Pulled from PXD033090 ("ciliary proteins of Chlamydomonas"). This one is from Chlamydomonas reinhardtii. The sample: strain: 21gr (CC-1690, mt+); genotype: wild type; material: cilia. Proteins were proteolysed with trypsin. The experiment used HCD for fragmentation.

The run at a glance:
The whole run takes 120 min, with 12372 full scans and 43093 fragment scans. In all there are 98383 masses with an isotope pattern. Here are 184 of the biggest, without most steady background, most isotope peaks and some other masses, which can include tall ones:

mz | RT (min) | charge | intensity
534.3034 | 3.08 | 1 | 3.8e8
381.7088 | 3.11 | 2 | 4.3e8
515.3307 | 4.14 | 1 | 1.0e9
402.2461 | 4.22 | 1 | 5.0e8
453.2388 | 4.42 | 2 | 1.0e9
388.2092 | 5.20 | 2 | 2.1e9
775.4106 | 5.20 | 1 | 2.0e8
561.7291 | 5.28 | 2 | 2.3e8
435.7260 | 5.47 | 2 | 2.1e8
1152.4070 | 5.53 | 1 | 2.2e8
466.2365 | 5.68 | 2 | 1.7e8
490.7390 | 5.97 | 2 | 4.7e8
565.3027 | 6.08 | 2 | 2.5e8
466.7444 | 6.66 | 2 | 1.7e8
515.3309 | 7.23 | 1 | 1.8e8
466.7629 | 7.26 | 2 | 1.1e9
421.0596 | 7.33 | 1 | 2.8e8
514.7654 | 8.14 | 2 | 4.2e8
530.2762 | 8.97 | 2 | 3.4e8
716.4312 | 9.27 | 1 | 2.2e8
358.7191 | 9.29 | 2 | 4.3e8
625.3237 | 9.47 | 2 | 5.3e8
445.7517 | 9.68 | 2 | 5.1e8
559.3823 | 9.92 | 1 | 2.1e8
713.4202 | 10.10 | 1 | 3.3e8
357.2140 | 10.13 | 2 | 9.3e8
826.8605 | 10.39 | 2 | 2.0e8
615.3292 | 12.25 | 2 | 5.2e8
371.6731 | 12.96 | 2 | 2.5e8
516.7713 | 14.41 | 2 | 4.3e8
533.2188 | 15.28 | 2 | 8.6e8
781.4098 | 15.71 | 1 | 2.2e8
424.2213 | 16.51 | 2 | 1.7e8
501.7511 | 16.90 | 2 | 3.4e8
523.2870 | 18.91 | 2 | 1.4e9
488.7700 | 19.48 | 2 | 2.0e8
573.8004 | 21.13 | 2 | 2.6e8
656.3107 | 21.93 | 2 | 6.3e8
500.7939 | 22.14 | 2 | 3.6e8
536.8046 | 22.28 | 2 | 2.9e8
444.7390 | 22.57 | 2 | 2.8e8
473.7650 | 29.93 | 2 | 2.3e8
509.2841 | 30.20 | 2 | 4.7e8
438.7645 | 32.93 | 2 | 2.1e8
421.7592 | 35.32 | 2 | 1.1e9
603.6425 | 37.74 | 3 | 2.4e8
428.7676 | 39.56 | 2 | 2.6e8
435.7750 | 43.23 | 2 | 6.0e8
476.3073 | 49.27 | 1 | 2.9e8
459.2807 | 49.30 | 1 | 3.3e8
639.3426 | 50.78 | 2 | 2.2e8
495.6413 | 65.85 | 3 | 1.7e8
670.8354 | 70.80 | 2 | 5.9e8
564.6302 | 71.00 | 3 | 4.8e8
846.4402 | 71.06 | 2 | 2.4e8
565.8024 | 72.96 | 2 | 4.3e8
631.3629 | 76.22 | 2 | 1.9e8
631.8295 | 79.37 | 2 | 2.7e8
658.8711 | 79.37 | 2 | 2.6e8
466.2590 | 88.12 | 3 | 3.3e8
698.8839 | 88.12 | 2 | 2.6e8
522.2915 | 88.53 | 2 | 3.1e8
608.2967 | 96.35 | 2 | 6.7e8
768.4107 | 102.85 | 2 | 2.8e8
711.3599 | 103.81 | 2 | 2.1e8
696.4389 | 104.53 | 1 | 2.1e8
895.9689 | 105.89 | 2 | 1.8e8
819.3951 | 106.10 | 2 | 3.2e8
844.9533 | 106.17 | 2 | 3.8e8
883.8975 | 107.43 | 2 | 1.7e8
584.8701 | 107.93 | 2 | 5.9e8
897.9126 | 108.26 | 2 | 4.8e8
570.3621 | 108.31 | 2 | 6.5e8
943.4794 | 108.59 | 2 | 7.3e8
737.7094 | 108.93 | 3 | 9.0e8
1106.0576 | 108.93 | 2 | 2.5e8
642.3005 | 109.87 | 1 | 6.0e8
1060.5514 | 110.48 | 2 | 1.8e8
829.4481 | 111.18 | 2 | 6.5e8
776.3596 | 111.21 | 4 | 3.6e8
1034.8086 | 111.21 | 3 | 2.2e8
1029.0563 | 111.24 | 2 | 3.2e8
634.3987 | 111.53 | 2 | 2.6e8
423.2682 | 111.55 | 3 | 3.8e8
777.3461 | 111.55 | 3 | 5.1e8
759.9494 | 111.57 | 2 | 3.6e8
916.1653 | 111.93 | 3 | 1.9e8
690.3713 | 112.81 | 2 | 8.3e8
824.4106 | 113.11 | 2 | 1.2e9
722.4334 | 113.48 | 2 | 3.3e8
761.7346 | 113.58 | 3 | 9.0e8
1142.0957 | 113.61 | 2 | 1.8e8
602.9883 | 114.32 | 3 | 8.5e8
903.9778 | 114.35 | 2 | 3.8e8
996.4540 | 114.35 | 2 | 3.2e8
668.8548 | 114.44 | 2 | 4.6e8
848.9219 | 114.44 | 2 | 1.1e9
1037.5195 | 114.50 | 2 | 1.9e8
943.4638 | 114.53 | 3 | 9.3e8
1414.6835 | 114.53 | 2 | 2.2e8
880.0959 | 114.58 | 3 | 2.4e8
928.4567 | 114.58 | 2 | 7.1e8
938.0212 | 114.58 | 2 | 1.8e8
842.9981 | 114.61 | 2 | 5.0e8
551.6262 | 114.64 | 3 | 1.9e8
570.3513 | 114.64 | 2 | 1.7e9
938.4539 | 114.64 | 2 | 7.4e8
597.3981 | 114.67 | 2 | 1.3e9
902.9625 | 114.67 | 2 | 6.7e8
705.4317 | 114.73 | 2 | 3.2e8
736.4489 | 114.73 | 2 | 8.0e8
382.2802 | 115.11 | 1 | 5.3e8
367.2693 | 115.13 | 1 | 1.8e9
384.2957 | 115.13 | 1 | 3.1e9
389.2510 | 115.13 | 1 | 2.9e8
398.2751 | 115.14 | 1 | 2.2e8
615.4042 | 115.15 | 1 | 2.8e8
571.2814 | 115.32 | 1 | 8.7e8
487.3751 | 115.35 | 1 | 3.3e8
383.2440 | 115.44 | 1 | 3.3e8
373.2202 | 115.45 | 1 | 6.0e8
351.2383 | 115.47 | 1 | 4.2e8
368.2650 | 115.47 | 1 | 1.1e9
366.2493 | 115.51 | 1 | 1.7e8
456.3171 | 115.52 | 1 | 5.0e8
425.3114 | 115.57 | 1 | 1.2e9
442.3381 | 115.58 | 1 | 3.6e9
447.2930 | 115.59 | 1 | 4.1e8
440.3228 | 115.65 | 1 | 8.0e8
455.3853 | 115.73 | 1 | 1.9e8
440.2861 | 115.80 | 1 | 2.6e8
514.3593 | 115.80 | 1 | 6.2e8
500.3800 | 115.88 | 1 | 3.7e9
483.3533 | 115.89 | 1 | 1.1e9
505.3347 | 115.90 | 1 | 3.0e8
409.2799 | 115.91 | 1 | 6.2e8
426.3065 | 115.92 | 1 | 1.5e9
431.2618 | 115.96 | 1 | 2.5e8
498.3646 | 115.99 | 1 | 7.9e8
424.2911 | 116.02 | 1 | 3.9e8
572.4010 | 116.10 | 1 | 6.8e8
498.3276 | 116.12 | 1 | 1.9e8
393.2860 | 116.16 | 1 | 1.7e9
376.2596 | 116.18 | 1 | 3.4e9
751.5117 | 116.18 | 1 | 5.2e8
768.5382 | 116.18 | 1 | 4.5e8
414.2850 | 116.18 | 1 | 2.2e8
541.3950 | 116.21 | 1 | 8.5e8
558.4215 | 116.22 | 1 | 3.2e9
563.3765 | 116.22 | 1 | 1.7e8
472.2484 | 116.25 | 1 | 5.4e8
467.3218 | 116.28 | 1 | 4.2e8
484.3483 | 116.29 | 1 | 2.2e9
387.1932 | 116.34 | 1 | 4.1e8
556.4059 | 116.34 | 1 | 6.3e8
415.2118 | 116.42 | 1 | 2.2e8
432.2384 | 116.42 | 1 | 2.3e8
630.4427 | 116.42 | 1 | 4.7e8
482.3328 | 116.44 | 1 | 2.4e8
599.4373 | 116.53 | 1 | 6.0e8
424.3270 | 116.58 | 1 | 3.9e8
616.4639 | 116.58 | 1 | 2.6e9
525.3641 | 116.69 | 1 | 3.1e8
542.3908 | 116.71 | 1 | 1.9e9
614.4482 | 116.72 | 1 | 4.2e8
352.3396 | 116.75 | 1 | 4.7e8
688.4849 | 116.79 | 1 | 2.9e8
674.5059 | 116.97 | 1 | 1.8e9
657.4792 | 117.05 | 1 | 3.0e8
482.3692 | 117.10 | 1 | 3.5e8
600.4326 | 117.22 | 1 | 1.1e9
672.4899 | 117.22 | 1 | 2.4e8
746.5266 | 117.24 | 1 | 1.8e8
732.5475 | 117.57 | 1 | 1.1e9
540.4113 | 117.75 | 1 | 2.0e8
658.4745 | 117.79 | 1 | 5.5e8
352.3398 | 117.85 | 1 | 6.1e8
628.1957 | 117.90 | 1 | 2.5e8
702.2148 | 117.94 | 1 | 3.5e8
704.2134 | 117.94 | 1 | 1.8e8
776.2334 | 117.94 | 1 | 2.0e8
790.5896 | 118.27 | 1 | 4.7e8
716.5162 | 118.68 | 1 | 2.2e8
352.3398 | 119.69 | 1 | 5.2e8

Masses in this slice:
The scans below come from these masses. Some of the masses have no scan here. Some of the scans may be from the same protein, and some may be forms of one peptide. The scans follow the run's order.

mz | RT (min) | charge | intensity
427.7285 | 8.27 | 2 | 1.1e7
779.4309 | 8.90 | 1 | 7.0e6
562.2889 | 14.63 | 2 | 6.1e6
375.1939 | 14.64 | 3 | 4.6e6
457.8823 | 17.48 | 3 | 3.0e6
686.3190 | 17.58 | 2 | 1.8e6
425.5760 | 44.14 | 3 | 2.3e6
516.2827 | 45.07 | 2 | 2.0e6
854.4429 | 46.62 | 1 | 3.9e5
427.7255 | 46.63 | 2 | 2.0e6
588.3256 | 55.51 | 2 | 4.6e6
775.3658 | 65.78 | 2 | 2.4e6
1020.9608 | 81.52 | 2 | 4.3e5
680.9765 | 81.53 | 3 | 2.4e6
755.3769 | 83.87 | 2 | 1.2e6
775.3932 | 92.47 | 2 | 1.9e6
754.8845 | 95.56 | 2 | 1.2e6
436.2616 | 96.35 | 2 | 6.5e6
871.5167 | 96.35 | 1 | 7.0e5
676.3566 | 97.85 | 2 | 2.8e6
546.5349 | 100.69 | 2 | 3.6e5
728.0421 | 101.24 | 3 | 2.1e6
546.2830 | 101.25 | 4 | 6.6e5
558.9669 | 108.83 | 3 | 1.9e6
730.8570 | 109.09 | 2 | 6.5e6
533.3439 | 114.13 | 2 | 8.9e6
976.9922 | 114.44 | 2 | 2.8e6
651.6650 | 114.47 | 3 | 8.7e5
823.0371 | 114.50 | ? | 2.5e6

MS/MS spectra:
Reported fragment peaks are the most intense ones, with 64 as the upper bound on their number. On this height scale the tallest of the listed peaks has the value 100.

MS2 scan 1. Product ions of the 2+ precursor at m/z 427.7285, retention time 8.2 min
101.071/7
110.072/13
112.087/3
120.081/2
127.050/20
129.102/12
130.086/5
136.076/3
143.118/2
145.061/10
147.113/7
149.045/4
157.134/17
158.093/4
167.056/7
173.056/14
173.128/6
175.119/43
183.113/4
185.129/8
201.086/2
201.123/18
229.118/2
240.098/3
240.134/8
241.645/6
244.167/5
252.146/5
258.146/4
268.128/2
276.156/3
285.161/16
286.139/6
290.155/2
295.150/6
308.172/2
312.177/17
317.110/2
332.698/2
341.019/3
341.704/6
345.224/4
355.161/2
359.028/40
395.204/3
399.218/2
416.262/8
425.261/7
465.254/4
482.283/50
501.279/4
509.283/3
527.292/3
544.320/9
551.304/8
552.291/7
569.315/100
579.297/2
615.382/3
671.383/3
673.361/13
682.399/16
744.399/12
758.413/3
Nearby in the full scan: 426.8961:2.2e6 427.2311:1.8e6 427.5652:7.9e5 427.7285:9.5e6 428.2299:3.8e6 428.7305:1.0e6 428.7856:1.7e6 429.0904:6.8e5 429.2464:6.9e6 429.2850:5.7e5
Proposed peptide: GDLSGLHR, 99%
From: AAA+ ATPase domain-containing protein (CHLRE_14g627576v5, A0A2K3CYE9)
Annotation: y5 = 569.315, y4 = 482.283, y1 = 175.119, int(LS) = 201.123, y2 = 312.177, y6 = 682.399, y5^2 = 285.161, b2 = 173.056, imm(H) = 110.072, a2 = 145.061, y5-H2O = 551.304, y3 = 425.261, y5-NH3 = 552.291, y6^2 = 341.704, int(LS-CO) = 173.128, b3 = 286.139, y4^2 = 241.645, y2-NH3 = 295.150, y4-NH3 = 465.254, y1-NH3 = 158.093, a3 = 258.146, int(LS-H2O) = 183.113, int(SGLH) = 395.204, y5-H2O^2 = 276.156, imm(R-NH3) = 112.087, b4-H2O = 355.161, int(GLH) = 308.172, int(DL) = 229.118, y7^2 = 399.218, b3-H2O = 268.128, y6-H2O^2 = 332.698

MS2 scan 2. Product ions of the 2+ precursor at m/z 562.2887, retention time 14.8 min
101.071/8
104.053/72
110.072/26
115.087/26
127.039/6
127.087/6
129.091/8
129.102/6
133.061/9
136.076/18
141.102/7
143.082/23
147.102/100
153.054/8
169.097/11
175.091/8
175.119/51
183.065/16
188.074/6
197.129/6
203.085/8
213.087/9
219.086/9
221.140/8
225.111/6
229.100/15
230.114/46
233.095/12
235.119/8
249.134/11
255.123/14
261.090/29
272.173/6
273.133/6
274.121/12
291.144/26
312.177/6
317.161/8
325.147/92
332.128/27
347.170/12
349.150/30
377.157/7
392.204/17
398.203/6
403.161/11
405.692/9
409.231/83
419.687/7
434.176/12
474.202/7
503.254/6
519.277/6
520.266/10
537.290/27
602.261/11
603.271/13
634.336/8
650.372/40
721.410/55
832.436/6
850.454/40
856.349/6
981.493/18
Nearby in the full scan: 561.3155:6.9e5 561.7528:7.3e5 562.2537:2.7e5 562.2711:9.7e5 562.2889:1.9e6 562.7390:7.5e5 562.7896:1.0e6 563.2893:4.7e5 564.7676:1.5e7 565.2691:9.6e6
Proposed peptide: AAMEALQPHR, 99%
From: AAA+ ATPase domain-containing protein (CHLRE_14g627576v5, A0A2K3CYE9)
Annotation: y3 = 409.231, imm(M) = 104.053, y6 = 721.410, y1 = 175.119, y5 = 650.372, y7 = 850.454, int(ME) = 261.090, y4 = 537.290, int(AME) = 332.128, imm(H) = 110.072, a2 = 115.087, b2 = 143.082, y8 = 981.493, y3-NH3 = 392.204, int(ME-CO) = 233.095, b3 = 274.121, b4 = 403.161, y4-NH3 = 520.266, int(AM-CO) = 175.091, int(AM) = 203.085, int(PH) = 235.119, imm(Q) = 101.071, b5 = 474.202, y4-H2O = 519.277, y7-H2O = 832.436, y2 = 312.177

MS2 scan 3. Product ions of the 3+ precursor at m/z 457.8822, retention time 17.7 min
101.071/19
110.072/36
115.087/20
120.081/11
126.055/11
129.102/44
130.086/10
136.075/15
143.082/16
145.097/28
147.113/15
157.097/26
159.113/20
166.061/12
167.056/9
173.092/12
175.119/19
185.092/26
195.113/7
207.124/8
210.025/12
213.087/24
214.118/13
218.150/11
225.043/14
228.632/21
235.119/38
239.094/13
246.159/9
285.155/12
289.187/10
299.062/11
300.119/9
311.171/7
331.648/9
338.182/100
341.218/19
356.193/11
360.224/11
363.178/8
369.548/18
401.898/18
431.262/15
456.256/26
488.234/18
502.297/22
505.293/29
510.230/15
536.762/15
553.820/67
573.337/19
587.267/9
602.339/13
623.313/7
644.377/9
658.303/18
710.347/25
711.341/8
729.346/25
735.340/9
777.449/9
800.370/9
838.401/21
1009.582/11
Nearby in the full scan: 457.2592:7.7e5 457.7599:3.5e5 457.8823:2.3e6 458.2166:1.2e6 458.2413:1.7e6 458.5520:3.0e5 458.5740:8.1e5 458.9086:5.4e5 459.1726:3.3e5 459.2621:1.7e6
Proposed peptide: SPDPHQSLGDYR, 99%
From: AAA+ ATPase domain-containing protein (CHLRE_14g627576v5, A0A2K3CYE9)
Annotation: y2 = 338.182, imm(H) = 110.072, b2 = 185.092, a2 = 157.097, y6 = 710.347, y7 = 838.401, imm(Q) = 101.071, y1 = 175.119, y8^2 = 488.234, imm(Y) = 136.075, y4 = 510.230, y9^2 = 536.762, b6^2 = 331.648, b3 = 300.119, int(PHQ) = 363.178, y5 = 623.313

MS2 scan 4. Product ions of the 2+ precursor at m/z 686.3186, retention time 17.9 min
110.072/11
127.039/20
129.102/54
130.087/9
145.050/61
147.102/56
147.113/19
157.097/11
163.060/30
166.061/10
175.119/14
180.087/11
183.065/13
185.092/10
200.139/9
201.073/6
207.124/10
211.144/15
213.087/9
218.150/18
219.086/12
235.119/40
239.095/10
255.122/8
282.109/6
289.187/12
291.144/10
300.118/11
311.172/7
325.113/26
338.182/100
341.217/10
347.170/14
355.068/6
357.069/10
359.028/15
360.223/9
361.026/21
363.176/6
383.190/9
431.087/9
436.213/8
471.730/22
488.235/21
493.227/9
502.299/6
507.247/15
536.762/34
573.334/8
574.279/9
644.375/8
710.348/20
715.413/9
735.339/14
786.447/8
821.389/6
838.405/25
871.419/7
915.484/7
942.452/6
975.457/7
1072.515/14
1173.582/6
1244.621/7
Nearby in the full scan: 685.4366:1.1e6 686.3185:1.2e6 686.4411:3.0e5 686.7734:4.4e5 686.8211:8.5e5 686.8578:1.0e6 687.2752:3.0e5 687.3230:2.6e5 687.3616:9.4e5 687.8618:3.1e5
The same neutral mass as scan 3, in a different charge state and at about the same time. Recurring here: scan 3's b2, b3, y1, y2, y6, y7, y8^2 and y9^2.
Proposed peptide: SPDPHQSLGDYR, 99%
From: AAA+ ATPase domain-containing protein (CHLRE_14g627576v5, A0A2K3CYE9)
Annotation: y2 = 338.182, y9^2 = 536.762, y7 = 838.405, y8^2 = 488.235, y6 = 710.348, y1 = 175.119, y9 = 1072.515, a2 = 157.097, b3 = 300.118, imm(H) = 110.072, b2 = 185.092, y8 = 975.457, b3-H2O = 282.109, int(PHQ) = 363.176
Probably co-isolated: KAEEEAAAAAAAAAK, 2+, precursor 686.86. Ions: y1 = 147.113, b2 = 200.139, y2 = 218.150, y3 = 289.187, y4 = 360.223, y6 = 502.299, y7 = 573.334, y8 = 644.375, y9 = 715.413, y10 = 786.447, b9 = 871.419, y11 = 915.484, b10 = 942.452

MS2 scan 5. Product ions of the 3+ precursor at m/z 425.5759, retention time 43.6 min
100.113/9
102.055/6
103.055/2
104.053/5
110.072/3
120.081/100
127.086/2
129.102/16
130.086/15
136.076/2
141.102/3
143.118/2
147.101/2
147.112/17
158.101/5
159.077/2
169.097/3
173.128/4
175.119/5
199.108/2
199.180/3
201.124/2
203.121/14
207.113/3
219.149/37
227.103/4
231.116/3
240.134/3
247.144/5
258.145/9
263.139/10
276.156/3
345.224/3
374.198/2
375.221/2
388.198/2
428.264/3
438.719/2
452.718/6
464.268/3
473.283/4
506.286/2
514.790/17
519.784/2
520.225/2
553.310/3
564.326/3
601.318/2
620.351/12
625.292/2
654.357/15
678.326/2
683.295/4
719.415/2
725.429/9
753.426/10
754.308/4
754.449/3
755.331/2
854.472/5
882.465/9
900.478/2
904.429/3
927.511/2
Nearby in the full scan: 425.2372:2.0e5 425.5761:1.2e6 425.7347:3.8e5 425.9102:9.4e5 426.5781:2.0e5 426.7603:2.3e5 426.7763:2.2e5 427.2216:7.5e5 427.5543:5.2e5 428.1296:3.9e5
Proposed peptide: FVTGIRPEVEK, 99%
From: AAA+ ATPase domain-containing protein (CHLRE_14g627576v5, A0A2K3CYE9)
Annotation: imm(F) = 120.081, a2 = 219.149, y9^2 = 514.790, y1 = 147.112, y1-H2O = 129.102, y1-NH3 = 130.086, b7-H2O = 753.426, y2-H2O = 258.145, imm(E) = 102.055, b2 = 247.144, int(VT-CO) = 173.128, int(PE) = 227.103, int(TGIR) = 428.264, y10^2 = 564.326, y2 = 276.156, y8^2 = 464.268, y3 = 375.221, y5 = 601.318, int(PE-CO) = 199.108, int(TG) = 159.077, y9-NH3^2 = 506.286, b8 = 900.478, int(VT) = 201.124, y8 = 927.511

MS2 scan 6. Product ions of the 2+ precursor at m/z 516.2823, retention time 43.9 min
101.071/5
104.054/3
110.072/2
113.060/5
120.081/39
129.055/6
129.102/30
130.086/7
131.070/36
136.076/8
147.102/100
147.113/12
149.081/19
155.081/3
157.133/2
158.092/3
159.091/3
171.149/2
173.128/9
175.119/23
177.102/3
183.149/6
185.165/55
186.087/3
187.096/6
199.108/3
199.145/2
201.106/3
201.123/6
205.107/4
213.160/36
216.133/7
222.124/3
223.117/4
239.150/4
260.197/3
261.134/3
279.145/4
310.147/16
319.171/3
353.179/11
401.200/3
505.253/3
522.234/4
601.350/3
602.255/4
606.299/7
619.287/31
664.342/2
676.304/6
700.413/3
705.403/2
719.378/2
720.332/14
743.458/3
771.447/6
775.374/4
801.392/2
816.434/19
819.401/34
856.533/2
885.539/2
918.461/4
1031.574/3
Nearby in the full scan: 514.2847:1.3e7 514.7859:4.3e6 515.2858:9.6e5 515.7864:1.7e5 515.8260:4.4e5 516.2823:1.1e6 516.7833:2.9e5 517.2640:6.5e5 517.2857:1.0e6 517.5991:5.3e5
Proposed peptide: LVVTPMTDR, 99%
From: AAA+ ATPase domain-containing protein (CHLRE_14g627576v5, A0A2K3CYE9)
Annotation: a2 = 185.165, b2 = 213.160, y7 = 819.401, y5 = 619.287, y1 = 175.119, y5^2 = 310.147, y6 = 720.332, y4 = 522.234, y5-NH3 = 602.255, y7-H2O^2 = 401.200, y1-NH3 = 158.092, imm(M) = 104.054, y7-H2O = 801.392

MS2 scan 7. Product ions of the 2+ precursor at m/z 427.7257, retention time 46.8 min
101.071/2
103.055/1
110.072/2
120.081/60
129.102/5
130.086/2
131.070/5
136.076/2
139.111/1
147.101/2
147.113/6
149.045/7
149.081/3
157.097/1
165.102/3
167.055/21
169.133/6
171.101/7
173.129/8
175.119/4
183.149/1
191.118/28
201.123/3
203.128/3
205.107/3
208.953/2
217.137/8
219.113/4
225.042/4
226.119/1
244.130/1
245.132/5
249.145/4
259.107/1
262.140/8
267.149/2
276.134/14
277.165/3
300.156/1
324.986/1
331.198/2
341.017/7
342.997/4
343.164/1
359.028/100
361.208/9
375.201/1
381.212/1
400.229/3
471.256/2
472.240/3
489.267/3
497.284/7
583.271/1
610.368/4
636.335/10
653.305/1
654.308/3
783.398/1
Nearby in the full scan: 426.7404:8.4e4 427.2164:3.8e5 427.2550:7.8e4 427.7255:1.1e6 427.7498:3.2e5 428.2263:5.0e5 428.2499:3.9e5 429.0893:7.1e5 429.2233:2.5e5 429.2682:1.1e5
Proposed peptide: AFFQVDK, 99%
From: AAA+ ATPase domain-containing protein (CHLRE_14g627576v5, A0A2K3CYE9)
Annotation: imm(F) = 120.081, a2 = 191.118, y5 = 636.335, y3 = 361.208, y2 = 262.140, y1 = 147.113, y1-H2O = 129.102, b2 = 219.113, y4-NH3 = 472.240, y4 = 489.267, y1-NH3 = 130.086, imm(Q) = 101.071, y4-H2O = 471.256, y2-H2O = 244.130, int(FQV) = 375.201, y6 = 783.398, int(QVD) = 343.164

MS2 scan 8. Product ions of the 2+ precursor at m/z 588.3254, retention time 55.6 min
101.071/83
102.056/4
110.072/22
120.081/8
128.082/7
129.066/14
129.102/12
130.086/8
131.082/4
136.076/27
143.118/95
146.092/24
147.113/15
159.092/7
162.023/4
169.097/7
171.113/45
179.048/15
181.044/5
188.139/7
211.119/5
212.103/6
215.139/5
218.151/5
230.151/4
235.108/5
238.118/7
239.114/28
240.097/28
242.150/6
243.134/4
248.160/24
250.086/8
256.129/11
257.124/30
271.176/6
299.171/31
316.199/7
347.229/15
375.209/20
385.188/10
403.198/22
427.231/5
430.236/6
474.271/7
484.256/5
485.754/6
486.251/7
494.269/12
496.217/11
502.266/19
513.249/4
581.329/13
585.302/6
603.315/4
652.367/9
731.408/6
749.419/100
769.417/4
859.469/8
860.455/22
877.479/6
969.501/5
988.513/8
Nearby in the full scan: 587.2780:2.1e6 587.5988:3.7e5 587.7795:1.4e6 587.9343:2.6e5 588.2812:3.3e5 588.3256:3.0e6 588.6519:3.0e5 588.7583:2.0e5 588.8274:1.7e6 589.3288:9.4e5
Proposed peptide: GLQQPASFVTK, 99%
From: AAA+ ATPase domain-containing protein (CHLRE_14g627576v5, A0A2K3CYE9)
Annotation: y7 = 749.419, a2 = 143.118, imm(Q) = 101.071, b2 = 171.113, b3 = 299.171, int(QQ) = 257.124, y2 = 248.160, y8-NH3 = 860.455, int(PASF) = 403.198, y7^2 = 375.209, int(PASFV) = 502.266, y3 = 347.229, y1 = 147.113, y5 = 581.329, y9-H2O^2 = 494.269, y1-H2O = 129.102, int(PAS) = 256.129, y6 = 652.367, y8-H2O = 859.469, y1-NH3 = 130.086, y9-NH3 = 988.513, imm(F) = 120.081, int(PA) = 169.097, int(PAS-H2O) = 238.118, y8-H2O^2 = 430.236, y7-H2O = 731.408, int(LQ) = 242.150, y8 = 877.479, a3 = 271.176, int(SF) = 235.108, b4 = 427.231, int(PASFVT) = 603.315, y2-H2O = 230.151

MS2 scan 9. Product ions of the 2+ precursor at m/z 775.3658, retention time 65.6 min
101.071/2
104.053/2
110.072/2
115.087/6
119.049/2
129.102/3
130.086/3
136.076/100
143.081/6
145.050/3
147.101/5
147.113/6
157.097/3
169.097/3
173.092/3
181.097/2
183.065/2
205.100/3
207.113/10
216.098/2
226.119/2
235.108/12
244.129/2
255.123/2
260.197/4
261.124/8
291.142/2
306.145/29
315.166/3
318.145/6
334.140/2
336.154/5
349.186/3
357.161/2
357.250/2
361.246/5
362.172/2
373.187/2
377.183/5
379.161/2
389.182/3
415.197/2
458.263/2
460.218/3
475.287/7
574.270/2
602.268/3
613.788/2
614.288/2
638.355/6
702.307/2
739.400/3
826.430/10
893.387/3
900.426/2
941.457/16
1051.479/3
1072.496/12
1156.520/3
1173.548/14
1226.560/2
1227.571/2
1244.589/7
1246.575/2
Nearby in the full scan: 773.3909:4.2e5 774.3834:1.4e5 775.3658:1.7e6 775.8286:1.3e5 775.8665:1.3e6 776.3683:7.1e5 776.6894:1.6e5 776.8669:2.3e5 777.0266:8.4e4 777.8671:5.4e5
Proposed peptide: AAYATMDSTYNTLK, 99%
From: AAA+ ATPase domain-containing protein (CHLRE_14g627576v5, A0A2K3CYE9)
Annotation: imm(Y) = 136.076, b3 = 306.145, y8 = 941.457, y10 = 1173.548, int(AY) = 235.108, y9 = 1072.496, int(AY-CO) = 207.113, y7 = 826.430, y11 = 1244.589, y4 = 475.287, a2 = 115.087, int(YAT-H2O) = 318.145, b2 = 143.081, y5 = 638.355, y1 = 147.113, y3 = 361.246, b4 = 377.183, int(YAT) = 336.154, y2 = 260.197, b5-H2O = 460.218, y1-H2O = 129.102, y6 = 739.400, int(AT) = 173.092, y10-NH3 = 1156.520, y1-NH3 = 130.086, a4 = 349.186, int(TYN) = 379.161, int(NT) = 216.098, y11-NH3 = 1227.571, y11-NH3^2 = 614.288, y11-H2O = 1226.560, y4-NH3 = 458.263, imm(M) = 104.053, y11-H2O^2 = 613.788

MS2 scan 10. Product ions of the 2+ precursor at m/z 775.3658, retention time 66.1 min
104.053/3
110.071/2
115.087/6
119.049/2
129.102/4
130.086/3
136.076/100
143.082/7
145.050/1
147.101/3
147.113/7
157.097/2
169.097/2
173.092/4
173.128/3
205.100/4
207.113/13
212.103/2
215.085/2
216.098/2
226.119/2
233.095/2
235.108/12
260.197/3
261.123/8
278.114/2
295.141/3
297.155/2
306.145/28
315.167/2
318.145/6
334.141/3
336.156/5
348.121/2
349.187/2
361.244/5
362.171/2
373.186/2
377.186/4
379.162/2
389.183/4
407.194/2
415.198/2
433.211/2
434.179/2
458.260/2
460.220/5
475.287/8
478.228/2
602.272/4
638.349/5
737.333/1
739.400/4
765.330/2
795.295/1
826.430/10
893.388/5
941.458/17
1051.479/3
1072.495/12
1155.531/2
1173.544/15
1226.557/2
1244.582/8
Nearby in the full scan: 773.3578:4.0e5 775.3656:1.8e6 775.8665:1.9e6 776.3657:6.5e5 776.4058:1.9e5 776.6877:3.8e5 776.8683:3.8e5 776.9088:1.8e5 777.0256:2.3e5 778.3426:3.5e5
The same precursor as scan 9. Shared peaks include that scan's y4, y5, y6, y7, y8, y9, y10 and y11.
Proposed peptide: AAYATMDSTYNTLK, 99%
From: AAA+ ATPase domain-containing protein (CHLRE_14g627576v5, A0A2K3CYE9)
Annotation: imm(Y) = 136.076, b3 = 306.145, y8 = 941.458, y10 = 1173.544, int(AY-CO) = 207.113, int(AY) = 235.108, y9 = 1072.495, y7 = 826.430, y4 = 475.287, y11 = 1244.582, b2 = 143.082, y1 = 147.113, int(YAT-H2O) = 318.145, a2 = 115.087, int(YAT) = 336.156, b5-H2O = 460.220, y5 = 638.349, y3 = 361.244, int(AT) = 173.092, y1-H2O = 129.102, y6 = 739.400, int(TM-CO) = 205.100, b4 = 377.186, y2 = 260.197, imm(M) = 104.053, y1-NH3 = 130.086, int(TYN) = 379.162, int(TMD) = 348.121, y10-H2O = 1155.531, y4-NH3 = 458.260, a4 = 349.187, int(NT) = 216.098, int(AYAT) = 407.194, int(TM) = 233.095, int(YN) = 278.114, int(TM-H2O) = 215.085, b5 = 478.228

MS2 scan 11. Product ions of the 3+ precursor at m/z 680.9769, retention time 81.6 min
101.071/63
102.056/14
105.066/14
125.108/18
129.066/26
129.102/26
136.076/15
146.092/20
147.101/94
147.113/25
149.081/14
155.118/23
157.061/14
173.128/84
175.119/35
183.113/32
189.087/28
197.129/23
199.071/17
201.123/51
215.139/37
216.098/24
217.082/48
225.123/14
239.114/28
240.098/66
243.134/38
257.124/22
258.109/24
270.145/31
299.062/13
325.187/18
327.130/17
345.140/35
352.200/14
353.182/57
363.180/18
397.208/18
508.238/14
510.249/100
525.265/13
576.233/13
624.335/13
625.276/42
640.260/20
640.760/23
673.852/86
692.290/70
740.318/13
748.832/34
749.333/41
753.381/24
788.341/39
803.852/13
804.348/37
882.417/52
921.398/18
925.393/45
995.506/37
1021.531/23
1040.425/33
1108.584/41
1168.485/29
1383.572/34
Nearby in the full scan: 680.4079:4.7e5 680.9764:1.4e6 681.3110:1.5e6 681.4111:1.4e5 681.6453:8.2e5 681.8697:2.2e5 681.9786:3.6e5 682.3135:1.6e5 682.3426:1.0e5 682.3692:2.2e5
Proposed peptide: LSSEQLSQQDHYDFGMR, 99%
From: AAA+ ATPase domain-containing protein (CHLRE_14g627576v5, A0A2K3CYE9)
Annotation: y4 = 510.249, a2 = 173.128, y11^2 = 692.290, imm(Q) = 101.071, b2 = 201.123, y7 = 925.393, y5 = 625.276, y12^2 iso1 = 749.333, y6 = 788.341, y13-NH3^2 = 804.348, y1 = 175.119, int(SEQ) = 345.140, y11 = 1383.572, y12^2 = 748.832, y8 = 1040.425, b2-H2O = 183.113, b3-H2O = 270.145, y9 = 1168.485, y10-NH3^2 iso1 = 640.760, y10-NH3^2 = 640.260, y3 = 363.180, int(SEQ-H2O) = 327.130, imm(Y) = 136.076, imm(E) = 102.056, y9-NH3^2 = 576.233, y12-NH3^2 = 740.318, y13-H2O^2 = 803.852

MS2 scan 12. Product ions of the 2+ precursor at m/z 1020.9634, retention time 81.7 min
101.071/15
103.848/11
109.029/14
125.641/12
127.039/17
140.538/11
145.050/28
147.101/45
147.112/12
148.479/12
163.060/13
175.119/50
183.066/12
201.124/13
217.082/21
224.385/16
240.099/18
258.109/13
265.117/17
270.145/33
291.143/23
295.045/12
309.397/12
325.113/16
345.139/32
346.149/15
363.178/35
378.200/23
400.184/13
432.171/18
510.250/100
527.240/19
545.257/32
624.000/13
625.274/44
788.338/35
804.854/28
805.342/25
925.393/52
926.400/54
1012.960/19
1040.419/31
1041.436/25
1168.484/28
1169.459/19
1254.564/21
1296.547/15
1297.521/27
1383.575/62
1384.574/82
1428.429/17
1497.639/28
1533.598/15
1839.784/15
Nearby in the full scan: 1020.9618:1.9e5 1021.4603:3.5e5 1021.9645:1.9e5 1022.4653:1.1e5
The same neutral mass as scan 11, at another charge and at about the same time. Shared peaks include that scan's y3, y4, y5, y6, y7, y8, y9 and y11.
Proposed peptide: LSSEQLSQQDHYDFGMR, 99%
From: AAA+ ATPase domain-containing protein (CHLRE_14g627576v5, A0A2K3CYE9)
Annotation: y4 = 510.250, y11 iso1 = 1384.574, y11 = 1383.575, y7 iso1 = 926.400, y7 = 925.393, y1 = 175.119, y5 = 625.274, y3 = 363.178, y6 = 788.338, b3-H2O = 270.145, b5 = 545.257, int(SEQ) = 345.139, y8 = 1040.419, y9 = 1168.484, int(SE) = 217.082, b5-H2O = 527.240, int(EQ-H2O) = 240.099, int(SSEQ) = 432.171, y10 = 1296.547, y3-NH3 = 346.149, imm(Q) = 101.071, b2 = 201.124, int(EQ) = 258.109

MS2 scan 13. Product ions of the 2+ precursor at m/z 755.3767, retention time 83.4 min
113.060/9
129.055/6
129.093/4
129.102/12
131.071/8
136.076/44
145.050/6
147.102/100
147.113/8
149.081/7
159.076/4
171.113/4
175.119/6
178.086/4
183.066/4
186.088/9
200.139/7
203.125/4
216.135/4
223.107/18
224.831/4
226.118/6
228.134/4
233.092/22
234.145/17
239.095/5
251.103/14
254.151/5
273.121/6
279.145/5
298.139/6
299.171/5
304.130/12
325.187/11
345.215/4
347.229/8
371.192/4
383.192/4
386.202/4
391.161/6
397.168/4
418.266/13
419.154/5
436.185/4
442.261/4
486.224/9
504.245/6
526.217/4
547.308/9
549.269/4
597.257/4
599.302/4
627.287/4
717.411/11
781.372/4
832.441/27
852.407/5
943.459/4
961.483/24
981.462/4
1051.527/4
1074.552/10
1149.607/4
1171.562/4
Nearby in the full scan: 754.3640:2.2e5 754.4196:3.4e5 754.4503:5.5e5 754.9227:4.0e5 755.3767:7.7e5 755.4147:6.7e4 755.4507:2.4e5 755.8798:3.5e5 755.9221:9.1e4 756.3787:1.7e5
Proposed peptide: YSANLEN[+0.9840]GIEAISK, 99%
From: AAA+ ATPase domain-containing protein (CHLRE_14g627576v5, A0A2K3CYE9)
Annotation: imm(Y) = 136.076, y8 = 832.441, y9 = 961.483, b2-H2O = 233.092, a2 = 223.107, y2 = 234.145, b2 = 251.103, y4 = 418.266, b3-H2O = 304.130, y1-H2O = 129.102, y7 = 717.411, y5 = 547.308, int(AN) = 186.088, y3 = 347.229, y1 = 147.113, int(NL-CO) = 200.139, int(SAN) = 273.121, int(ANL) = 299.171, b4-NH3 = 419.154, b4 = 436.185, int(NL) = 228.134, int(SANL) = 386.202, y2-H2O = 216.135, int(GI) = 171.113, int(SA) = 159.076, b5 = 549.269, int(GIEA) = 371.192

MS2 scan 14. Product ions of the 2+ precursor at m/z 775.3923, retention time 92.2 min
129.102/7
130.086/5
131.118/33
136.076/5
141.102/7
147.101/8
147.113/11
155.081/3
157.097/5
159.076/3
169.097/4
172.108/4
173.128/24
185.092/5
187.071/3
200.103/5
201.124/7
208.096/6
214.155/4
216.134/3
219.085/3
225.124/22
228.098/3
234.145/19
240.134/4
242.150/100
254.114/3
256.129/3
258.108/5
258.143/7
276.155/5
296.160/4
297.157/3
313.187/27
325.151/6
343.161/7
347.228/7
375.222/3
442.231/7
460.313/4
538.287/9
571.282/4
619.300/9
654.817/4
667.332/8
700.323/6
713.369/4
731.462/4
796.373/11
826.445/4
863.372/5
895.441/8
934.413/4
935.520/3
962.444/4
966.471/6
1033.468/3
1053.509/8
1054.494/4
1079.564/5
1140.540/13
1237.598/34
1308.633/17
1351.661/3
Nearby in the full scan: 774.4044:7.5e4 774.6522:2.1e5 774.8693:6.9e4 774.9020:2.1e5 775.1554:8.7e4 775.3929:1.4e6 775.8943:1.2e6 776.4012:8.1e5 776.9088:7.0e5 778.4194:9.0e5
Proposed peptide: LQAPSSAVEEYVEK, 99%
From: AAA+ ATPase domain-containing protein (CHLRE_14g627576v5, A0A2K3CYE9)
Annotation: b2 = 242.150, y11 = 1237.598, b3 = 313.187, b2-NH3 = 225.124, y12 = 1308.633, y10 = 1140.540, y6 = 796.373, y1 = 147.113, y11^2 = 619.300, y4 = 538.287, y7 = 895.441, y9 = 1053.509, y5 = 667.332, y2-H2O = 258.143, y1-H2O = 129.102, int(AP-CO) = 141.102, int(APSS) = 343.161, int(PSSAV) = 442.231, y8 = 966.471, int(PS) = 185.092, int(QA) = 200.103, int(PS-CO) = 157.097, y1-NH3 = 130.086, y2 = 276.155, imm(Y) = 136.076, int(QA-CO) = 172.108, a2 = 214.155, int(AP) = 169.097, b3-NH3 = 296.160, y12^2 = 654.817, int(APS) = 256.129, y3 = 375.222, int(SA) = 159.076, int(QAP) = 297.157

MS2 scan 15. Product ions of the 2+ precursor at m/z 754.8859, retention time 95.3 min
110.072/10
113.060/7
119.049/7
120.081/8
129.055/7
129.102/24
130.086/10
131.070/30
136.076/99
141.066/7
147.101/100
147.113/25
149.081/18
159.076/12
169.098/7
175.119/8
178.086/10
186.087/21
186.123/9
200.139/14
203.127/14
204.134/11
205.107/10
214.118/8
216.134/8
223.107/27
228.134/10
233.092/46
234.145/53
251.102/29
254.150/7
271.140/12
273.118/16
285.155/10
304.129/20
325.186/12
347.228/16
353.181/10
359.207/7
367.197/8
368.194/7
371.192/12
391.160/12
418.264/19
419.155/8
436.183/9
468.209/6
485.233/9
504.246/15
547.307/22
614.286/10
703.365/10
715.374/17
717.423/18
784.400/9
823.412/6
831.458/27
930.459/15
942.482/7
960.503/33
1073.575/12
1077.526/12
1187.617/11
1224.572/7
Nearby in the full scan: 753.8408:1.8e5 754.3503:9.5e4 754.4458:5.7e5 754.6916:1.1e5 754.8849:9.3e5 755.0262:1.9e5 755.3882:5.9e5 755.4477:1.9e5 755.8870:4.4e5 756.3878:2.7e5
Relative to scan 13, the neutral mass is about 0.98 Da lighter. The peaks in common include that scan's b2, b4, y1, y2, y3, y4, y5 and y7. Moved by the same mass: that scan's y8 to 831.458, y9 to 960.503.
Proposed peptide: YSANLENGIEAISK, 99%
From: AAA+ ATPase domain-containing protein (CHLRE_14g627576v5, A0A2K3CYE9)
Annotation: imm(Y) = 136.076, y2 = 234.145, b2-H2O = 233.092, y9 = 960.503, b2 = 251.102, a2 = 223.107, y8 = 831.458, y1 = 147.113, y1-H2O = 129.102, y5 = 547.307, int(AN) = 186.087, b3-H2O = 304.129, y4 = 418.264, y7 = 717.423, int(SAN) = 273.118, y3 = 347.228, int(NL-CO) = 200.139, y10 = 1073.575, int(GIEA) = 371.192, int(SA) = 159.076, y11 = 1187.617, y1-NH3 = 130.086, int(NGI) = 285.155, int(NL) = 228.134, b4 = 436.183, y2-H2O = 216.134, b4-NH3 = 419.155, y9-H2O = 942.482, y7^2 = 359.207, int(SA-H2O) = 141.066

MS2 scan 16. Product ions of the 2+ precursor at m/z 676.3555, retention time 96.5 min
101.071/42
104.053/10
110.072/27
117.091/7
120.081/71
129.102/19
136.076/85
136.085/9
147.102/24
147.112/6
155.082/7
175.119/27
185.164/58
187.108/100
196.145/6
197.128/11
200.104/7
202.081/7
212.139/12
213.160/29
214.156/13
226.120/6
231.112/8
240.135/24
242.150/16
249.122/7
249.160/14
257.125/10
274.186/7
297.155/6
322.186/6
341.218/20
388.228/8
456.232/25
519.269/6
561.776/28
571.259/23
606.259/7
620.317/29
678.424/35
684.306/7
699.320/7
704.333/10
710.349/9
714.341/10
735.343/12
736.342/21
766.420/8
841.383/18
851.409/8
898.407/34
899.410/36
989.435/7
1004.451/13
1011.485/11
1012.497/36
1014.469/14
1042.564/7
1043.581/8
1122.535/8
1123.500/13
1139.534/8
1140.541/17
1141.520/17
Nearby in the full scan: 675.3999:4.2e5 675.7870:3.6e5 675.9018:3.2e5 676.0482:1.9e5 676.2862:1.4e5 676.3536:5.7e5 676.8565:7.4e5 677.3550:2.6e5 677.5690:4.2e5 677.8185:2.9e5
Proposed peptide: VIQLYDTMNVR, 99%
From: AAA+ ATPase domain-containing protein (CHLRE_14g627576v5, A0A2K3CYE9)
Annotation: imm(Y) = 136.076, a2 = 185.164, imm(Q) = 101.071, y7 iso1 = 899.410, y7 = 898.407, b2 = 213.160, y5 = 620.317, y1 = 175.119, b3 = 341.218, y6 = 735.343, y8 = 1011.485, imm(M) = 104.053, y9 = 1139.534, y9-NH3 = 1122.535, y3 = 388.228, y2 = 274.186, y4 = 519.269

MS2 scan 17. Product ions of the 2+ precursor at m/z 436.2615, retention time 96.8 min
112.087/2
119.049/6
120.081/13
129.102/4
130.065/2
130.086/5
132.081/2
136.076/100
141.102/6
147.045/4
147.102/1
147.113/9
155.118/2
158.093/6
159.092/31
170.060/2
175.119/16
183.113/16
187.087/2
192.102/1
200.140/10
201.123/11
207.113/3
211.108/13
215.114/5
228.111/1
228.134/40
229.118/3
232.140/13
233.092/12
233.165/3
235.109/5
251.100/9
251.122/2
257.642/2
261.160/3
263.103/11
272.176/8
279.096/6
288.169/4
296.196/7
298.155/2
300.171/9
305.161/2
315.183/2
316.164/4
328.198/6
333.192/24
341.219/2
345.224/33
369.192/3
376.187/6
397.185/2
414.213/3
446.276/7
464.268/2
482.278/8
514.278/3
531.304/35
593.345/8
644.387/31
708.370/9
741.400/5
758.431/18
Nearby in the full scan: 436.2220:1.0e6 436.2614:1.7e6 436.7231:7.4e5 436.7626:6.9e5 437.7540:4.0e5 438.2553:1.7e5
Proposed peptide: LNLWLGR, 99%
From: AAA+ ATPase domain-containing protein (CHLRE_14g627576v5, A0A2K3CYE9)
Annotation: b2 = 228.134, y4 = 531.304, y3 = 345.224, y5 = 644.387, imm(W) = 159.092, y6 = 758.431, y1 = 175.119, y2 = 232.140, b2-NH3 = 211.108, a2 = 200.140, int(LW) = 300.171, int(LW-CO) = 272.176, y3-NH3 = 328.198, y1-NH3 = 158.093, y6-NH3 = 741.400, y2-NH3 = 215.114, y4-NH3 = 514.278, int(NLW) = 414.213, b3 = 341.219, y4-NH3^2 = 257.642, imm(R-NH3) = 112.087

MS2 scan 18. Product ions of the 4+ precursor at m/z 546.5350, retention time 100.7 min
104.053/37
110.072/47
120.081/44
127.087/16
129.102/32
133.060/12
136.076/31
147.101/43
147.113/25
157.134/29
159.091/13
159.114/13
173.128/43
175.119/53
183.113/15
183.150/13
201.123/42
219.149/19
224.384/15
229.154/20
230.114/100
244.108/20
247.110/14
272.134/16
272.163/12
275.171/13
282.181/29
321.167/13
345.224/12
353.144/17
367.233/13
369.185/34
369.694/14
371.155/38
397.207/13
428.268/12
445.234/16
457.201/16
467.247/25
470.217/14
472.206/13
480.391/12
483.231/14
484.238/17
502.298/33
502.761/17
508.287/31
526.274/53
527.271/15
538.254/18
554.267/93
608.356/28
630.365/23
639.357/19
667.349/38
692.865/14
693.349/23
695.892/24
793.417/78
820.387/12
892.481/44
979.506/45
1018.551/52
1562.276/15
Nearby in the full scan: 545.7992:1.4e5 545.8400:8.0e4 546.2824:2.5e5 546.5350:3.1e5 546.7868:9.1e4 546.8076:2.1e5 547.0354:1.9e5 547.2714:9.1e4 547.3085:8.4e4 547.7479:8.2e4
Proposed peptide: DRPNALMAGTHPGVLETFQK via the M+1 peak, 90%
From: AAA+ ATPase domain-containing protein (CHLRE_14g627576v5, A0A2K3CYE9)
Annotation: int(AGT) = 230.114, b5 = 554.267, a5 = 526.274, y9 = 1018.551, imm(H) = 110.072, imm(F) = 120.081, b6 = 667.349, imm(M) = 104.053, b3 = 369.185, y1-H2O = 129.102, y1 = 147.113, a6 = 639.357, b2 = 272.134, y13^2 = 692.865, b4 = 483.231, y2 = 275.171, int(PGVL) = 367.233

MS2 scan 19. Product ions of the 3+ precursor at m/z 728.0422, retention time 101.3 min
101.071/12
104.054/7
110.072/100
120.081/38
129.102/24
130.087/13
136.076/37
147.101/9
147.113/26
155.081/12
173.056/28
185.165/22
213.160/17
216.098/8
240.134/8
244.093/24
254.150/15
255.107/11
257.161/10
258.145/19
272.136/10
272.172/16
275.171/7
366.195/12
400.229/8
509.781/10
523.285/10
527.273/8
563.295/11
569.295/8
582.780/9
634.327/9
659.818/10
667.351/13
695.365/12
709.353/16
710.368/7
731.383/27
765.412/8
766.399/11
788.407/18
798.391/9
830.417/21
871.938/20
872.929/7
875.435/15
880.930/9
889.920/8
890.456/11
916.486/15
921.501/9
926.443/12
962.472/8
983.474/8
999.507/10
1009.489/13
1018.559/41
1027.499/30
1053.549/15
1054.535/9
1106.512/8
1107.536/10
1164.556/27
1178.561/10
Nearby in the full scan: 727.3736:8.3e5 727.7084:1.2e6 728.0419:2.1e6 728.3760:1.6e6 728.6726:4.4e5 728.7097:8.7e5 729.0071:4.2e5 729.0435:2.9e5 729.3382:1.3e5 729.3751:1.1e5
Proposed peptide: DRPNALMAGTHPGVLETFQK, 99%
From: AAA+ ATPase domain-containing protein (CHLRE_14g627576v5, A0A2K3CYE9)
Annotation: imm(H) = 110.072, y9 = 1018.559, imm(F) = 120.081, b10 = 1027.499, b11 = 1164.556, y1 = 147.113, y1-H2O = 129.102, int(VL-CO) = 185.165, b16^2 = 830.417, b17-H2O^2 = 871.938, y2-NH3 = 258.145, int(VL) = 213.160, b14^2 = 709.353, int(PGV) = 254.150, y1-NH3 = 130.087, b6 = 667.351, b10-H2O = 1009.489, imm(Q) = 101.071, int(PG) = 155.081, b9 = 926.443, b2-NH3 = 255.107, a10 = 999.507, y2-H2O = 257.161, b13^2 = 659.818, y4 = 523.285, y9^2 = 509.781, b2 = 272.136, b7 = 798.391, b11^2 = 582.780, b17^2 = 880.930, y8 = 921.501, y6 = 765.412, imm(M) = 104.054, y2 = 275.171

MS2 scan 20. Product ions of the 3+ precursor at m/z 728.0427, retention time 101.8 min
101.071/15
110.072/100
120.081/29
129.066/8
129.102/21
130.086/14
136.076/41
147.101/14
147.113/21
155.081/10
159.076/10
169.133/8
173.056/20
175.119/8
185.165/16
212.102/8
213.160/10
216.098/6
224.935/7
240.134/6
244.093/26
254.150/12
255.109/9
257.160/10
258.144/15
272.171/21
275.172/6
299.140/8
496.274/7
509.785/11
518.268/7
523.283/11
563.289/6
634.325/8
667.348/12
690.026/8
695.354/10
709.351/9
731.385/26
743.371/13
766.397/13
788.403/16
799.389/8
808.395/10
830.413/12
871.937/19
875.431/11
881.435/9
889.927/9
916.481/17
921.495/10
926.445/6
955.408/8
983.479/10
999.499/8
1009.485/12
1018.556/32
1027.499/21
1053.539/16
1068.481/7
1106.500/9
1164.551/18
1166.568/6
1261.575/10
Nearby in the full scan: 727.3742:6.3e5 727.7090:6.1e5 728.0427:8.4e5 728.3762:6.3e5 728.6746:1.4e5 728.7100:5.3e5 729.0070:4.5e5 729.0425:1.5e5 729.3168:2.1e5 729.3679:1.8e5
Same precursor as scan 19. The peaks in common include that scan's b14^2, b16^2, y1, y2, y4, y8, y9 and y9^2.
Proposed peptide: DRPNALMAGTHPGVLETFQK, 90%
From: AAA+ ATPase domain-containing protein (CHLRE_14g627576v5, A0A2K3CYE9)
Annotation: imm(H) = 110.072, y9 = 1018.556, imm(F) = 120.081, b10 = 1027.499, y1-H2O = 129.102, y1 = 147.113, b17-H2O^2 = 871.937, b11 = 1164.551, int(VL-CO) = 185.165, y2-NH3 = 258.144, imm(Q) = 101.071, y1-NH3 = 130.086, b16^2 = 830.413, b6 = 667.348, b10-H2O = 1009.485, int(PGV) = 254.150, y9^2 = 509.785, y4 = 523.283, int(GT) = 159.076, int(PG) = 155.081, y2-H2O = 257.160, int(VL) = 213.160, y8 = 921.495, b2-NH3 = 255.109, b14^2 = 709.351, int(PN) = 212.102, y5-H2O = 634.325, a10 = 999.499, int(AG) = 129.066, int(PGVLE) = 496.274, b9 = 926.445, y2 = 275.172

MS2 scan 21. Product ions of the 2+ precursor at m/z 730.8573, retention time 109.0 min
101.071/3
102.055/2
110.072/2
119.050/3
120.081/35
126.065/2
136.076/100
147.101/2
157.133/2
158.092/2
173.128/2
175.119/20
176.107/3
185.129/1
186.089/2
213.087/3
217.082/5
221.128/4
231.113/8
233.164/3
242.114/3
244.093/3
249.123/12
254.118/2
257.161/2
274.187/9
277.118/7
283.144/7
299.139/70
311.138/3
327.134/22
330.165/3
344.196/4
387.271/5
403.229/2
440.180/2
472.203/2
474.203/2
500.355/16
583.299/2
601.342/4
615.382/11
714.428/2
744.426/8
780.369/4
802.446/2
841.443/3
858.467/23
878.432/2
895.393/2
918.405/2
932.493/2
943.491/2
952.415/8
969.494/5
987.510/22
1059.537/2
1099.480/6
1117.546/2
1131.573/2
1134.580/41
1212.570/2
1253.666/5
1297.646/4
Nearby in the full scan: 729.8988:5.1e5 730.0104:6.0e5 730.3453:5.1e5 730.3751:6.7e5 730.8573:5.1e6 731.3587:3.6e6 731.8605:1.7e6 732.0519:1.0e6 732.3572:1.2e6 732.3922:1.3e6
Proposed peptide: YYFENEDLIVR, 99%
From: AAA+ ATPase domain-containing protein (CHLRE_14g627576v5, A0A2K3CYE9)
Annotation: imm(Y) = 136.076, a2 = 299.139, y9 = 1134.580, imm(F) = 120.081, y7 = 858.467, y8 = 987.510, b2 = 327.134, y1 = 175.119, y4 = 500.355, int(FE-CO) = 249.123, y5 = 615.382, y2 = 274.187, y6 = 744.426, int(YF-CO) = 283.144, int(FE) = 277.118, y3 = 387.271, y8-H2O = 969.494, y10 = 1297.646, y7-NH3 = 841.443, int(YF) = 311.138, int(EN) = 244.093, y2-NH3 = 257.161, imm(E) = 102.055, int(YFE) = 440.180, y9-NH3 = 1117.546, b3 = 474.203, y1-NH3 = 158.092, int(NEDL) = 472.203

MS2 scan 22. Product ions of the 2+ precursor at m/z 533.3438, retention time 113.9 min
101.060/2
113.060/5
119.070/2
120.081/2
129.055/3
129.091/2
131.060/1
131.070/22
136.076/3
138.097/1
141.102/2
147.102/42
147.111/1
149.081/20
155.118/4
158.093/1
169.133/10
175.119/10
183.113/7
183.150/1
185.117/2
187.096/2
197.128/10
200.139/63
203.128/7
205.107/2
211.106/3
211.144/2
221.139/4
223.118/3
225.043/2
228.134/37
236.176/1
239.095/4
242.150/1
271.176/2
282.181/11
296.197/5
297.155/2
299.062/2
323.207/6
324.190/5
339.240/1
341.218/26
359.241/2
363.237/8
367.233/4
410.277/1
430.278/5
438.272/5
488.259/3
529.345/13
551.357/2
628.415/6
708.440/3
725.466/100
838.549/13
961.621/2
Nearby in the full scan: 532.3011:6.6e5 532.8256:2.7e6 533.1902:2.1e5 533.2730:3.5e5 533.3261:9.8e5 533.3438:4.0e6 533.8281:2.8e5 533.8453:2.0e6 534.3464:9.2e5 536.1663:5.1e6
Proposed peptide: NLLPVVAALR, 99%
From: AAA+ ATPase domain-containing protein (CHLRE_14g627576v5, A0A2K3CYE9)
Annotation: y7 = 725.466, a2 = 200.139, b2 = 228.134, b3 = 341.218, y8 = 838.549, y5 = 529.345, y1 = 175.119, int(PV-CO) = 169.133, int(PV) = 197.128, y7^2 = 363.237, b3-H2O = 323.207, y6 = 628.415, y4 = 430.278, int(PVV) = 296.197, b3-NH3 = 324.190, b4 = 438.272, int(PVVA) = 367.233, y7-NH3 = 708.440, b2-NH3 = 211.106, int(LP) = 211.144, y2-NH3 = 271.176, int(PVVAAL) = 551.357, y3 = 359.241, int(LP-CO) = 183.150, a4 = 410.277, int(VAA) = 242.150, y1-NH3 = 158.093

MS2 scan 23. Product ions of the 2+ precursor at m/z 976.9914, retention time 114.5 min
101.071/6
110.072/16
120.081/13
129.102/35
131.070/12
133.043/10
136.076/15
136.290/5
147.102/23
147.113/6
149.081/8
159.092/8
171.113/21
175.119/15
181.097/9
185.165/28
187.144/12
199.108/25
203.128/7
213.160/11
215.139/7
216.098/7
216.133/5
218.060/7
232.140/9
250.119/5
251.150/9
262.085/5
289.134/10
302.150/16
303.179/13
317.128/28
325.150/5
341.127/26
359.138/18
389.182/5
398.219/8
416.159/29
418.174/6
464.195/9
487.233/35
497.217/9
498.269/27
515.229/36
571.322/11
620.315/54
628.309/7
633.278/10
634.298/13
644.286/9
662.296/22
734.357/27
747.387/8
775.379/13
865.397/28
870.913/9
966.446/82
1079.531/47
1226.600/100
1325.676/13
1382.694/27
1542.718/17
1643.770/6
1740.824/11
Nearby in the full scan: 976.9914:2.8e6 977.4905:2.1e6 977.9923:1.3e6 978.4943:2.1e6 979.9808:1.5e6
Proposed peptide: LVPTC[+57.0215]GVFITMNPGYAGR, 99%
From: AAA+ ATPase domain-containing protein (CHLRE_14g627576v5, A0A2K3CYE9)
Annotation: y11 = 1226.600, y9 = 966.446, y6 = 620.315, y10 = 1079.531, int(PTC[+57.0215]GV) = 515.229, int(PTC[+57.0215]G) = 416.159, int(C[+57.0215]GV) = 317.128, y8 = 865.397, a2 = 185.165, y13 = 1382.694, y7 = 734.357, int(PTC[+57.0215]-H2O) = 341.127, int(PT) = 199.108, int(PTC[+57.0215]GVF) = 662.296, int(PT-CO) = 171.113, int(PTC[+57.0215]) = 359.138, y14 = 1542.718, y1 = 175.119, imm(Y) = 136.076, imm(F) = 120.081, y12 = 1325.676, y3 = 303.179, int(IT-CO) = 187.144, y16 = 1740.824, b2 = 213.160, imm(C(cam)) = 133.043, y16^2 = 870.913, int(PT-H2O) = 181.097, y2 = 232.140, int(C[+57.0215]GVF) = 464.195, int(C[+57.0215]G) = 218.060, b6 = 628.309, int(IT) = 215.139, int(TC[+57.0215]GV) = 418.174, y15 = 1643.770, int(TC[+57.0215]) = 262.085, int(PGYA) = 389.182

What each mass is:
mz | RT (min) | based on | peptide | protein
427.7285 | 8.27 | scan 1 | GDLSGLHR | AAA+ ATPase domain-containing protein (A0A2K3CYE9)
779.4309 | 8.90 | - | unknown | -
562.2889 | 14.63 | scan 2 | AAMEALQPHR | AAA+ ATPase domain-containing protein (A0A2K3CYE9)
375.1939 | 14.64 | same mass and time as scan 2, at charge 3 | AAMEALQPHR | AAA+ ATPase domain-containing protein (A0A2K3CYE9)
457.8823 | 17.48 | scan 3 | SPDPHQSLGDYR | AAA+ ATPase domain-containing protein (A0A2K3CYE9)
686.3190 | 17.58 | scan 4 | SPDPHQSLGDYR | AAA+ ATPase domain-containing protein (A0A2K3CYE9)
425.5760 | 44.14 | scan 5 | FVTGIRPEVEK | AAA+ ATPase domain-containing protein (A0A2K3CYE9)
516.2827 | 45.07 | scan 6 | LVVTPMTDR | AAA+ ATPase domain-containing protein (A0A2K3CYE9)
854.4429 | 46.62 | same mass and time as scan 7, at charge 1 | AFFQVDK | AAA+ ATPase domain-containing protein (A0A2K3CYE9)
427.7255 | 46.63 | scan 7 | AFFQVDK | AAA+ ATPase domain-containing protein (A0A2K3CYE9)
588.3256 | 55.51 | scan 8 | GLQQPASFVTK | AAA+ ATPase domain-containing protein (A0A2K3CYE9)
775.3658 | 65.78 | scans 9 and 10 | AAYATMDSTYNTLK | AAA+ ATPase domain-containing protein (A0A2K3CYE9)
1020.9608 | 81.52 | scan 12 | LSSEQLSQQDHYDFGMR | AAA+ ATPase domain-containing protein (A0A2K3CYE9)
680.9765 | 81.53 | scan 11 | LSSEQLSQQDHYDFGMR | AAA+ ATPase domain-containing protein (A0A2K3CYE9)
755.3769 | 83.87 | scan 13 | YSANLEN[+0.9840]GIEAISK | AAA+ ATPase domain-containing protein (A0A2K3CYE9)
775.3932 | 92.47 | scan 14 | LQAPSSAVEEYVEK | AAA+ ATPase domain-containing protein (A0A2K3CYE9)
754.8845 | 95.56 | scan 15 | YSANLENGIEAISK | AAA+ ATPase domain-containing protein (A0A2K3CYE9)
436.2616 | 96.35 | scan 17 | LNLWLGR | AAA+ ATPase domain-containing protein (A0A2K3CYE9)
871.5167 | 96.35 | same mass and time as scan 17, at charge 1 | LNLWLGR | AAA+ ATPase domain-containing protein (A0A2K3CYE9)
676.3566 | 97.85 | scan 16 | VIQLYDTMNVR | AAA+ ATPase domain-containing protein (A0A2K3CYE9)
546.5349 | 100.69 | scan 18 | DRPNALMAGTHPGVLETFQK via the M+1 peak | AAA+ ATPase domain-containing protein (A0A2K3CYE9)
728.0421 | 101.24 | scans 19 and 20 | DRPNALMAGTHPGVLETFQK | AAA+ ATPase domain-containing protein (A0A2K3CYE9)
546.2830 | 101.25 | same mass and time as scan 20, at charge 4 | DRPNALMAGTHPGVLETFQK | AAA+ ATPase domain-containing protein (A0A2K3CYE9)
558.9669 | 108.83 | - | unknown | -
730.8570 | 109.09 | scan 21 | YYFENEDLIVR | AAA+ ATPase domain-containing protein (A0A2K3CYE9)
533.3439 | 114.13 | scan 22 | NLLPVVAALR | AAA+ ATPase domain-containing protein (A0A2K3CYE9)
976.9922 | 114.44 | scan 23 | LVPTC[+57.0215]GVFITMNPGYAGR | AAA+ ATPase domain-containing protein (A0A2K3CYE9)
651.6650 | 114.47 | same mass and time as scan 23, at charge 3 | LVPTC[+57.0215]GVFITMNPGYAGR | AAA+ ATPase domain-containing protein (A0A2K3CYE9)
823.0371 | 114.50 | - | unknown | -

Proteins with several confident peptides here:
- Scans 1, 2, 3, 4, 5, 6, 7, 8, 9, 10, 11, 12, 13, 14, 15, 16, 17, 18, 19, 20, 21, 22 and 23: 17 peptides of AAA+ ATPase domain-containing protein (CHLRE_14g627576v5, A0A2K3CYE9). These scans cover residues 721-730, 783-796, 837-850, 867-880, 953-959, 1018-1027, 1138-1148, 1192-1198, 1209-1228, 1384-1395, 1411-1418, 1457-1467, 1486-1494, 1605-1622, 1672-1688 and 1766-1787 of its 4191 residues.